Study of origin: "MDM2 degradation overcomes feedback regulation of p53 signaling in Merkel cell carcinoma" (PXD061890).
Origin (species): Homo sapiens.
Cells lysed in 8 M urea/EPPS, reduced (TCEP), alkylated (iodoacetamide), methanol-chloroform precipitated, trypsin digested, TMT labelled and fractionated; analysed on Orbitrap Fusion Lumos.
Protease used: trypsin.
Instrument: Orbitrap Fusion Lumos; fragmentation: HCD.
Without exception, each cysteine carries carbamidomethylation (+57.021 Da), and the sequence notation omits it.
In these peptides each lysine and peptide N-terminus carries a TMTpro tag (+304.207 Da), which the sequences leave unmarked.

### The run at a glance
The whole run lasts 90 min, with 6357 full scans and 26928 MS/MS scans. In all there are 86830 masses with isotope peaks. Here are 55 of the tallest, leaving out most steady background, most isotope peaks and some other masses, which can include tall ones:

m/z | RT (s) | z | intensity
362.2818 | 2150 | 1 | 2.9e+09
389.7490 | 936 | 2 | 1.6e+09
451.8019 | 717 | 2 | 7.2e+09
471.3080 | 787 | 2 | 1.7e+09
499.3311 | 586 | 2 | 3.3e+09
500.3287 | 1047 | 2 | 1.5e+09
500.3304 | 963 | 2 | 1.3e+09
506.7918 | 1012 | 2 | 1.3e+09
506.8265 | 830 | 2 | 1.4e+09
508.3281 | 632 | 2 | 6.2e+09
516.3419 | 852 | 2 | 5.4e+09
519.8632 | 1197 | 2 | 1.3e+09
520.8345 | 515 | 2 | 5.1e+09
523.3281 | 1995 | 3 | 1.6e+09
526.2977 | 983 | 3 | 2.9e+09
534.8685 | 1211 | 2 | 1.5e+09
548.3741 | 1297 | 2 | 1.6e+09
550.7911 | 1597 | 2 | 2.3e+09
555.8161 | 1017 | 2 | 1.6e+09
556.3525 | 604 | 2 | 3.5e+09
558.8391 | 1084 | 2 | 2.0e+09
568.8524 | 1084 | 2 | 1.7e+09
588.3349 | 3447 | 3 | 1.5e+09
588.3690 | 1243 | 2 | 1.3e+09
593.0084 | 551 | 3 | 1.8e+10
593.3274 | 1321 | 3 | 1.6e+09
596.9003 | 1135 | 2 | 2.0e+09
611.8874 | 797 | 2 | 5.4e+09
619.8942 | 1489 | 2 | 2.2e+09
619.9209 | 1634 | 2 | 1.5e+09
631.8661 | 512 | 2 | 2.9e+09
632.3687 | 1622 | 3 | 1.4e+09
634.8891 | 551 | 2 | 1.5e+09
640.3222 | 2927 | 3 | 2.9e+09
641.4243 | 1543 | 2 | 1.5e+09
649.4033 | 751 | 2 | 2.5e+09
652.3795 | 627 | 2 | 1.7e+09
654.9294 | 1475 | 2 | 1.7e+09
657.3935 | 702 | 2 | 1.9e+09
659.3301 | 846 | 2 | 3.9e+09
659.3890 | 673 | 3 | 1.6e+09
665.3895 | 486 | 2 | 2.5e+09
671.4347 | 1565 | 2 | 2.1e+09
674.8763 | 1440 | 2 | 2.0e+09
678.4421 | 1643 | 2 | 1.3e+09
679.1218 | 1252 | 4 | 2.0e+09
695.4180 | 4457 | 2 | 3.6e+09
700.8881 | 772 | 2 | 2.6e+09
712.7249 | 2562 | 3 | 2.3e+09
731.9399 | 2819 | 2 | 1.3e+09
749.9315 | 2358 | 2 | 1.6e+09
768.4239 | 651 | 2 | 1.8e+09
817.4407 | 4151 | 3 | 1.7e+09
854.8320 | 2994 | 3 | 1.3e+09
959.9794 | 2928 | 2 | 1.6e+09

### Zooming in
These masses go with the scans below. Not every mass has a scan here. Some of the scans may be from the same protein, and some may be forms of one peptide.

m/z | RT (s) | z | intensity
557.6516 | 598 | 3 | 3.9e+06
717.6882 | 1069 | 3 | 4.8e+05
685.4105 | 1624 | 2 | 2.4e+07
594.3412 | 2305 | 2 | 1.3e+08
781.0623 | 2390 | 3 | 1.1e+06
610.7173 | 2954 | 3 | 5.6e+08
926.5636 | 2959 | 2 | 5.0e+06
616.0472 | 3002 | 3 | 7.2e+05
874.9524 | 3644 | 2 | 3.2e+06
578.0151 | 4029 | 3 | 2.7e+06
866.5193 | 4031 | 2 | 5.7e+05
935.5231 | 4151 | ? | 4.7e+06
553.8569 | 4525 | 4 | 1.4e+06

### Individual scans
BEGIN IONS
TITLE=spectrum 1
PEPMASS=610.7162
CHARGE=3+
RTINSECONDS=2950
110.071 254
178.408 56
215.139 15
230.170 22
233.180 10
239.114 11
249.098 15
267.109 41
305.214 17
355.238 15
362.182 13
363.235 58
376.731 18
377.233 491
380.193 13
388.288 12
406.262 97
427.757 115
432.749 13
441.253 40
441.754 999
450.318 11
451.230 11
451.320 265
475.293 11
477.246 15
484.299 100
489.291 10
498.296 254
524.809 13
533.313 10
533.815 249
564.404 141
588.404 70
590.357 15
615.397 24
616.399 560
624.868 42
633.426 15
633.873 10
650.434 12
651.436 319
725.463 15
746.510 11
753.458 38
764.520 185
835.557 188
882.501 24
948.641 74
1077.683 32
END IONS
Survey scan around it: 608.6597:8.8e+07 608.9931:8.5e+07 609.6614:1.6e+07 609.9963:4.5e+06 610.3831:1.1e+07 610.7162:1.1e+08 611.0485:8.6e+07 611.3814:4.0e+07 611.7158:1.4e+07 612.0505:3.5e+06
Explained peaks: 441.754 b5++ | 616.399 b3 | 377.233 b4++ | 651.436 y3 | 451.320 y1 | 498.296 b6++ | 110.071 imm H | 533.815 b7++ | 835.557 y5 | 764.520 y4 | 564.404 y2 | 406.262 b1 | 948.641 y6 | 588.404 a3 | 624.868 b9-H2O++ | 267.109 int. HE | 753.458 b4 | 1077.683 y7 | 882.501 b5 | 305.214 tag ion | 477.246 int. PLHE | 249.098 int. HE-H2O | 633.426 y3-H2O | 725.463 a4 | 590.357 b8++ | 380.193 int. LHE | 432.749 b5-H2O++ | 362.182 int. LHE-H2O | 524.809 b7-H2O++ | 239.114 int. HE-CO | 746.510 y4-H2O | 451.230 int. HEIA | 489.291 b6-H2O++ | 633.873 b9++
Proposed peptide: TPLHEIALSIK
Confidence: firm
Source protein: ATP-dependent RNA helicase A (DHX9, Q08211)

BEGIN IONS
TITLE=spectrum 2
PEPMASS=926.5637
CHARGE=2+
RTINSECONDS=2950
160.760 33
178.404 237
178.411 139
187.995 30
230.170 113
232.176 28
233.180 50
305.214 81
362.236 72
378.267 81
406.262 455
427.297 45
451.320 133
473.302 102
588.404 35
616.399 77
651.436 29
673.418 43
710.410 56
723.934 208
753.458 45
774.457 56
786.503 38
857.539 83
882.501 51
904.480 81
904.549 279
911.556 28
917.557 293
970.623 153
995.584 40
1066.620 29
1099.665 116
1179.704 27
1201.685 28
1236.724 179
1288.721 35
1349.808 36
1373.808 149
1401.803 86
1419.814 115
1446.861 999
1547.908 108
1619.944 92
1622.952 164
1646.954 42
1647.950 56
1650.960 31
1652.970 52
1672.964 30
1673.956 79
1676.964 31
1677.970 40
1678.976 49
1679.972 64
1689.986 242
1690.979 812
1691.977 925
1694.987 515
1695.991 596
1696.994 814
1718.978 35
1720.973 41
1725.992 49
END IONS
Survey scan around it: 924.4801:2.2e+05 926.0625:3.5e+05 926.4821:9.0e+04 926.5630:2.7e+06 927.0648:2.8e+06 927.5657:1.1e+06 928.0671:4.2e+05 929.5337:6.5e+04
Explained peaks: none
Proposed peptide: none found

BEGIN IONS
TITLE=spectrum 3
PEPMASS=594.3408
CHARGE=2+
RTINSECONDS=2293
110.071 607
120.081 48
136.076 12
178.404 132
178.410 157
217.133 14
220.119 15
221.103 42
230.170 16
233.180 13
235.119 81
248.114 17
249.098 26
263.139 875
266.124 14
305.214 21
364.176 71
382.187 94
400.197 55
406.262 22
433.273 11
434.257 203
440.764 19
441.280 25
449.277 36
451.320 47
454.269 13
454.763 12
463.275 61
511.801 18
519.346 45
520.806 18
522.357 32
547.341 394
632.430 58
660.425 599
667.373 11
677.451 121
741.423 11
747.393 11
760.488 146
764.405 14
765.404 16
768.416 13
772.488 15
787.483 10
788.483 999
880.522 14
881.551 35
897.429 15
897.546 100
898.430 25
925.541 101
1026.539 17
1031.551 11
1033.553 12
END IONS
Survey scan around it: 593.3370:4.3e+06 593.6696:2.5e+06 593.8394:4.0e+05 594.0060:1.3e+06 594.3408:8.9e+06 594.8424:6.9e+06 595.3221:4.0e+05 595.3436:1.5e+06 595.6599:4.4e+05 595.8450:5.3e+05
Explained peaks: 788.483 b4 | 263.139 y2 | 110.071 imm H | 660.425 b3 | 547.341 b2 | 434.257 b1 | 760.488 a4 | 925.541 b5 | 897.546 a5 | 382.187 y3-H2O | 235.119 int. HP | 463.275 b5++ | 632.430 a3 | 400.197 y3 | 120.081 imm F | 519.346 a2 | 406.262 a1 | 305.214 tag ion | 511.801 b6++ | 266.124 int. QH | 454.269 b5-H2O++ | 454.763 b5-NH3++
Proposed peptide: ELLQHPF
Confidence: good
Source protein: Serine/threonine-protein kinase PAK 2 (PAK2, Q13177) (or a close relative)

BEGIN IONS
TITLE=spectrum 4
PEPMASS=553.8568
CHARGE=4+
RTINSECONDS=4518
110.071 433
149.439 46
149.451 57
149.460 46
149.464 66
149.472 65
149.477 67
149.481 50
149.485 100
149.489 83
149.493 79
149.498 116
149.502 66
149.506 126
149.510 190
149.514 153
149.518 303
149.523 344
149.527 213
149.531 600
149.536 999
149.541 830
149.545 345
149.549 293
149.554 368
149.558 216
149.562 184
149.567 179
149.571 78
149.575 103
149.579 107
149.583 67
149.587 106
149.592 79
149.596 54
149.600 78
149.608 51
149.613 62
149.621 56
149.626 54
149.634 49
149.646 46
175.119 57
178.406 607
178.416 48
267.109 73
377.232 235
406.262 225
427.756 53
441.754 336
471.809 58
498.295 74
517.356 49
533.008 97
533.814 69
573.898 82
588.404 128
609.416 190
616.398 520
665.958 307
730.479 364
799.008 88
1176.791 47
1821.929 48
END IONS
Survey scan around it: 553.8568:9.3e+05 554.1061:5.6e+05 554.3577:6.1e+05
Relative to scan 1, the neutral mass is about 382.27 Da heavier. Shared peaks include that scan's b1, b3, b4++, b5++, b6++ and b7++.
Explained peaks: 616.398 b3 | 110.071 imm H | 730.479 y10++ | 441.754 b5++ | 665.958 y9++ | 377.232 b4++ | 406.262 b1 | 609.416 y8++ | 588.404 a3 | 533.008 y11+++ | 799.008 y11++ | 573.898 y7++ | 498.295 b6++ | 533.814 b7++ | 175.119 y1 | 517.356 y6++
Proposed peptide: TPLHEIALSIKLLR
Confidence: firm
Source protein: ATP-dependent RNA helicase A (DHX9, Q08211)

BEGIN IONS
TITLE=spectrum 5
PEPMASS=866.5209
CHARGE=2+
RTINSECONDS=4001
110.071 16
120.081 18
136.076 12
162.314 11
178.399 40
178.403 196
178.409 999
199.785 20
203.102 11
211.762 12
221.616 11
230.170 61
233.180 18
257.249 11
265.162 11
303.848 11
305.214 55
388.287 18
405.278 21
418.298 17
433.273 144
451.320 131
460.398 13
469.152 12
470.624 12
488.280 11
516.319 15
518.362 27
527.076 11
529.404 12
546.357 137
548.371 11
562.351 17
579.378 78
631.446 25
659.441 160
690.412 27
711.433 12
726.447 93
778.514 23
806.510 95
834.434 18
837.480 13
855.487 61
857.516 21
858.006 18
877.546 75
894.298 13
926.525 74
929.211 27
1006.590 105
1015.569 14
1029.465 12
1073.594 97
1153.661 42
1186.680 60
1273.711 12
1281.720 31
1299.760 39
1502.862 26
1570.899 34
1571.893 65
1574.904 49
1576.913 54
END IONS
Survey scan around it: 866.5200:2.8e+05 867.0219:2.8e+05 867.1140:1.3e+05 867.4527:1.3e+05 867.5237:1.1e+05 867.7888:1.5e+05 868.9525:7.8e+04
Explained peaks: 659.441 b3 | 433.273 b1 | 546.357 b2 | 451.320 y1 | 1006.590 b6 | 1073.594 y6 | 806.510 b4 | 726.447 y3 | 579.378 y2 | 877.546 b5 | 926.525 y5 | 855.487 y4 | 1186.680 y7 | 305.214 tag ion | 1153.661 b7 | 1299.760 y8 | 1281.720 b8 | 518.362 a2 | 631.446 a3 | 778.514 a4 | 405.278 a1 | 857.516 prec-H2O++ | 858.006 prec-NH3++ | 120.081 imm F | 562.351 y2-NH3 | 837.480 y4-H2O
Proposed peptide: QLLFAEFQK
Confidence: firm
Source protein: Histone deacetylase 5 (HDAC5, Q9UQL6)

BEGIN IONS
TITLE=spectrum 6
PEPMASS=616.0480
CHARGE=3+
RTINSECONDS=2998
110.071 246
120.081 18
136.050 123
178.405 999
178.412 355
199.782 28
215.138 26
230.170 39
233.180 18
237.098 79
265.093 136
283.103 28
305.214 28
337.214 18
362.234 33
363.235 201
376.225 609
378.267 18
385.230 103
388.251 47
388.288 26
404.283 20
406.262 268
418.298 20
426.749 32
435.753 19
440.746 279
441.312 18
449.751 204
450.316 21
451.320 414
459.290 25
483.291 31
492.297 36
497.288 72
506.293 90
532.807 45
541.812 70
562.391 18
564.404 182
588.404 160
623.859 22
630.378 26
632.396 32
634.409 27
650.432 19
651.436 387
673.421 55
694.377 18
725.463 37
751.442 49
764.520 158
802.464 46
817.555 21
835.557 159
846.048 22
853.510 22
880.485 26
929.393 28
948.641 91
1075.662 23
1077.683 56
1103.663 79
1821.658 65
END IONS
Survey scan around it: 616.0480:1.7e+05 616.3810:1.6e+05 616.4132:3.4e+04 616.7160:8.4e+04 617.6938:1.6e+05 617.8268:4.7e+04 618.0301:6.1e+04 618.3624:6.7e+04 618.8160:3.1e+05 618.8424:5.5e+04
Compared with scan 1, the neutral mass is about 16.00 Da heavier. The peaks in common include scan 1's b1, y1, y2, y3, y4, y5, y6 and y7. Shifted by that mass, divided by the ion's charge: scan 1's b3 to 632.396, b4++ to 385.230, b5++ to 449.751, b6++ to 506.293, b7++ to 541.812.
Explained peaks: 376.225 b4-H2O++ | 451.320 y1 | 651.436 y3 | 440.746 b5-H2O++ | 406.262 b1 | 110.071 imm H | 449.751 b5++ | 564.404 y2 | 835.557 y5 | 764.520 y4 | 385.230 b4++ | 948.641 y6 | 506.293 b6++ | 497.288 b6-H2O++ | 541.812 b7++ | 1077.683 y7 | 751.442 b4-H2O | 532.807 b7-H2O++ | 632.396 b3 | 305.214 tag ion | 634.409 y3-NH3 | 880.485 b5-H2O | 378.267 a1
Proposed peptide: TP[+15.9949]LHEIALSIK
Confidence: fair
Not ruled out: TPLH[+15.9949]EIALSIK, speculative
Source protein: ATP-dependent RNA helicase A (DHX9, Q08211), if the peptide is right

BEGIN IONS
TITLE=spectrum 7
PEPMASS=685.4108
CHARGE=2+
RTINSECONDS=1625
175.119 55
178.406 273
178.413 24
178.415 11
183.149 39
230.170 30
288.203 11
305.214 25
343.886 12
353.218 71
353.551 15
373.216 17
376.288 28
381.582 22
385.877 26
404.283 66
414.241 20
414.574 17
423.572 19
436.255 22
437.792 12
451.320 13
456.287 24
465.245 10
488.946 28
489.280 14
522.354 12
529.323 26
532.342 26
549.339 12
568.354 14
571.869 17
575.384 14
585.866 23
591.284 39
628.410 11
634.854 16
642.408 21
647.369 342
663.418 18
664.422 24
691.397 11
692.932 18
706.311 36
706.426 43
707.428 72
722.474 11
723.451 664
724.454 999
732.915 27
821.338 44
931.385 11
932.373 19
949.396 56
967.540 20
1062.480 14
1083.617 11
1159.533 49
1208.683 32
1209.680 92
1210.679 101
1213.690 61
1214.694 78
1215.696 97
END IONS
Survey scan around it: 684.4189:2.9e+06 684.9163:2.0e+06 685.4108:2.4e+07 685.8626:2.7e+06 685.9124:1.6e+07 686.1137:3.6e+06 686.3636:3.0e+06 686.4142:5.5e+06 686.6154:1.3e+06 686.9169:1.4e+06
Explained peaks: 723.451 y6 | 647.369 b3 | 404.283 b1 | 175.119 y1 | 706.426 y6-NH3 | 376.288 a1 | 532.342 b2 | 305.214 tag ion | 436.255 int. PPLQ | 549.339 int. PPLQL | 288.203 y2
Proposed peptide: VQDPPLQLR
Confidence: good
Source protein: Glucocorticoid modulatory element-binding protein 2 (GMEB2, Q9UKD1)

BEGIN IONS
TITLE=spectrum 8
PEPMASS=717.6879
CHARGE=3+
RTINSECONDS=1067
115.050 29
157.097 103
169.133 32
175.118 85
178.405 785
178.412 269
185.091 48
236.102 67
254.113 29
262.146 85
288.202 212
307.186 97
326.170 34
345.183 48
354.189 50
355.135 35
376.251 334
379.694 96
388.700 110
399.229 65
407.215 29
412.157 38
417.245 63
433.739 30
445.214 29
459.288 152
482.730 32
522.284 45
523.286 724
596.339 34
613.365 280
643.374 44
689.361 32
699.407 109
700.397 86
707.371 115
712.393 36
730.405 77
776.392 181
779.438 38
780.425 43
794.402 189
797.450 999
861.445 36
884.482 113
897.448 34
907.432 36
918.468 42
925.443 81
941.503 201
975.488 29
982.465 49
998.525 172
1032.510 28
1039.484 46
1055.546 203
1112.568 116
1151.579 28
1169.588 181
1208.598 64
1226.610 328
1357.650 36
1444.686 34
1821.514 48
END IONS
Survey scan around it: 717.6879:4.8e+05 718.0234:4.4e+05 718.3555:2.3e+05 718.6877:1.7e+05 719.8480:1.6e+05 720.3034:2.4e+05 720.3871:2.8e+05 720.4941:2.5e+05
Explained peaks: 797.450 y7 | 523.286 b2 | 376.251 b1 | 1226.610 y14 | 613.365 y5 | 288.202 y2 | 1055.546 y11 | 941.503 y9 | 794.402 b5 | 776.392 b5-H2O | 1169.588 y13 | 998.525 y10 | 459.288 b2-CH4SO | 1112.568 y12 | 707.371 b4 | 884.482 y8 | 157.097 int. PS-CO | 307.186 y5++ | 700.397 y6 | 175.118 y1 | 925.443 b6 | 730.405 b5-CH4SO | 399.229 y7++ | 1208.598 y14-H2O | 417.245 y3 | 982.465 b7 | 185.091 int. PS | 1039.484 b8 | 643.374 b4-CH4SO | 780.425 y7-NH3 | 918.468 b7-CH4SO | 779.438 y7-H2O | 1357.650 y15 | 907.432 b6-H2O | 861.445 b6-CH4SO | 326.170 int. PVE | 596.339 y5-NH3 | 897.448 a6 | 1444.686 y16 | 689.361 b4-H2O | 433.739 y8-H2O++ | 115.050 int. GG | 975.488 b8-CH4SO | 1032.510 b9-CH4SO | 1151.579 y13-H2O
Proposed peptide: AM[+15.9949]PSSMGGGGGGSPSPVELR
Confidence: firm
Source protein: Histone deacetylase 5 (HDAC5, Q9UQL6)

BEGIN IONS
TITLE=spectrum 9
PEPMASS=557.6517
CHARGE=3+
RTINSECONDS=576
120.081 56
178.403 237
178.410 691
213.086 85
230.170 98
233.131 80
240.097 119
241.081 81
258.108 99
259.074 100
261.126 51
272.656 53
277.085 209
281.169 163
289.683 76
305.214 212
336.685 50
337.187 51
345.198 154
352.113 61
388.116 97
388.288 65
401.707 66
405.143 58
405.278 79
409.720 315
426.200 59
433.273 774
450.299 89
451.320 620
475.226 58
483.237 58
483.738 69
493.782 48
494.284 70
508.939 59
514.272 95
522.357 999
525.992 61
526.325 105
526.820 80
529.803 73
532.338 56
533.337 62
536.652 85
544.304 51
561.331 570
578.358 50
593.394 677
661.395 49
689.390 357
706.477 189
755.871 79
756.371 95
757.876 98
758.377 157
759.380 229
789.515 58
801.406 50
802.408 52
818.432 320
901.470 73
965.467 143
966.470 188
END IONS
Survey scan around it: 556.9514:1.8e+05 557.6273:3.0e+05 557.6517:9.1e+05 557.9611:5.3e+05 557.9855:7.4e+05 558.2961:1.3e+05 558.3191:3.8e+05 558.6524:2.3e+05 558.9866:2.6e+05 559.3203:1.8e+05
Explained peaks: 522.357 y2 | 433.273 b1 | 593.394 y3 | 451.320 y1 | 561.331 b2 | 689.390 b3 | 818.432 b4 | 305.214 tag ion | 277.085 int. EM[+15.9949] | 706.477 y4 | 965.467 b5 | 240.097 int. QE-H2O | 259.074 int. EM[+15.9949]-H2O | 258.108 int. QE | 233.131 int. M[+15.9949]L-CO | 405.278 a1 | 901.470 b5-CH4SO | 533.337 a2 | 405.143 int. QEM[+15.9949] | 789.515 y5-CH4SO | 802.408 b4-NH3 iso1 | 544.304 b2-NH3 | 261.126 int. M[+15.9949]L | 801.406 b4-NH3 | 661.395 a3
Proposed peptide: QQQEM[+15.9949]LAAK
Confidence: firm
Source protein: Histone deacetylase 5 (HDAC5, Q9UQL6)

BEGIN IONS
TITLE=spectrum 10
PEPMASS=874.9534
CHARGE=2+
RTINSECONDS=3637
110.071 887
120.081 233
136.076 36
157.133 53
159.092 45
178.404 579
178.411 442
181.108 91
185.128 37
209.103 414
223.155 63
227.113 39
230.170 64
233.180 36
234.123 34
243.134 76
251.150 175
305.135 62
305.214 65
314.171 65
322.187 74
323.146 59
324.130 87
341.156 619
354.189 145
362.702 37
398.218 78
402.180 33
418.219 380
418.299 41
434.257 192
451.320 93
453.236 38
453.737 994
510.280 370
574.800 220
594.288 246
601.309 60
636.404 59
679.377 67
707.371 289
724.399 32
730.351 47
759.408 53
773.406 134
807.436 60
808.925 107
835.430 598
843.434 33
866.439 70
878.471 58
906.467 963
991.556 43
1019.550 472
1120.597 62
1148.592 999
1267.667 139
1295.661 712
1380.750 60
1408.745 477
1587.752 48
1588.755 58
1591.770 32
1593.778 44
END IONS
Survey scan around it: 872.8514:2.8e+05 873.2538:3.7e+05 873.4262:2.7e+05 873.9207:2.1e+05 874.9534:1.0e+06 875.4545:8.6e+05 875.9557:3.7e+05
Explained peaks: 1148.592 b7 | 906.467 b5 | 110.071 imm H | 1295.661 b8 | 341.156 y3 | 835.430 b4 | 1408.745 b9 | 1019.550 b6 | 209.103 int. HA | 707.371 b3 | 594.288 b2 | 120.081 imm F | 434.257 b1 | 251.150 int. LH | 1267.667 a8 | 773.406 b10++ | 808.925 b11++ | 181.108 int. HA-CO | 324.130 y3-NH3 | 398.218 int. FLH | 243.134 int. LE | 322.187 int. LHA | 866.439 prec-NH3++ | 679.377 a3 | 305.214 tag ion | 314.171 int. ALE | 223.155 int. LH-CO | 1120.597 a7 | 601.309 y5 | 1380.750 a9 | 807.436 a4 | 323.146 y3-H2O | 878.471 a5 | 157.133 int. AL-CO | 730.351 y6 | 991.556 a6 | 185.128 int. AL | 402.180 int. CLQ | 843.434 y7
Proposed peptide: ECLQALEFLHAN
Confidence: firm
Source protein: Serine/threonine-protein kinase PAK 2 (PAK2, Q13177)

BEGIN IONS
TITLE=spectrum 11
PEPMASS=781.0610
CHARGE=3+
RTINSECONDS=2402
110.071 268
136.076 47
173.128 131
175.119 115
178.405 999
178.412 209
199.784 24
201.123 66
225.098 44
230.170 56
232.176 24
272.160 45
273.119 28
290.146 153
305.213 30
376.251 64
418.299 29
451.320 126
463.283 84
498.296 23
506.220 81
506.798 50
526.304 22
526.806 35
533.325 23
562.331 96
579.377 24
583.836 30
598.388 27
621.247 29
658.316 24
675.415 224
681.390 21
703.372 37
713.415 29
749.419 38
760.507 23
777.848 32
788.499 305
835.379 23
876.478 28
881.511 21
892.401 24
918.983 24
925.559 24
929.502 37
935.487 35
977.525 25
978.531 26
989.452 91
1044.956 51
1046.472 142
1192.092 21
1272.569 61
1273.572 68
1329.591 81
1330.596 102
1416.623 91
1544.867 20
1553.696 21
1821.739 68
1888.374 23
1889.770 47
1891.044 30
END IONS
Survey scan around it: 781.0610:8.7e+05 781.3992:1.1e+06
Explained peaks: 788.499 b4 | 110.071 imm H | 675.415 b3 | 290.146 y2 | 1046.472 y10 | 175.119 y1 | 1330.596 y13 iso1 | 562.331 b2 | 989.452 y9 | 1416.623 y14 | 463.283 b5++ | 506.220 y4 | 1329.591 y13 | 1273.572 y12 iso1 | 376.251 b1 | 1272.569 y12 | 506.798 b6++ | 272.160 int. GTL | 225.098 int. HS | 305.213 tag ion | 583.836 b8++ | 621.247 y5 | 273.119 y2-NH3 | 925.559 b5 | 892.401 y8 | 760.507 a4 | 835.379 y7 | 526.304 b7-H2O++ | 1553.696 y15
Proposed peptide: AWLLHSGPEGPGTLDTDDR
Confidence: firm
Source protein: AP-5 complex subunit zeta-1 (AP5Z1, O43299)

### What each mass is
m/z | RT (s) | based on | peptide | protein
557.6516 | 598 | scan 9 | QQQEM[+15.9949]LAAK | HDAC5
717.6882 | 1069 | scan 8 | AM[+15.9949]PSSMGGGGGGSPSPVELR | HDAC5
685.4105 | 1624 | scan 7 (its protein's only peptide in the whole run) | VQDPPLQLR | GMEB2 (rests on one peptide)
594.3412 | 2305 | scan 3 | ELLQHPF | PAK2 (or a close relative)
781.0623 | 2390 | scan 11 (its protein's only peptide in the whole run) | AWLLHSGPEGPGTLDTDDR | AP5Z1 (rests on one peptide)
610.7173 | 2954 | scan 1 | TPLHEIALSIK | DHX9
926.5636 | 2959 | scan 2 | no label | -
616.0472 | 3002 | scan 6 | TP[+15.9949]LHEIALSIK (uncertain) | DHX9, if the peptide is right
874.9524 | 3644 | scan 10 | ECLQALEFLHAN | PAK2
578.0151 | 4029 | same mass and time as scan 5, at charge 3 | QLLFAEFQK | HDAC5
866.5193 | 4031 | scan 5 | QLLFAEFQK | HDAC5
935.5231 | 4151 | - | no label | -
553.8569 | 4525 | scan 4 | TPLHEIALSIKLLR | DHX9

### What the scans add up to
- Scans 1 and 4: 2 peptides of ATP-dependent RNA helicase A (DHX9, Q08211). These scans cover residues 796-809 of its 1270 residues. Scan 6 may belong here too.
- Scans 3 and 10: 2 peptides of Serine/threonine-protein kinase PAK 2 (PAK2, Q13177). These scans cover residues 351-362 and 493-499 of its 524 residues. 1 of the peptides could also come from a close relative.
- Scans 5, 8 and 9: 3 peptides of Histone deacetylase 5 (HDAC5, Q9UQL6). These scans cover residues 41-60, 92-100 and 119-127 of its 1122 residues.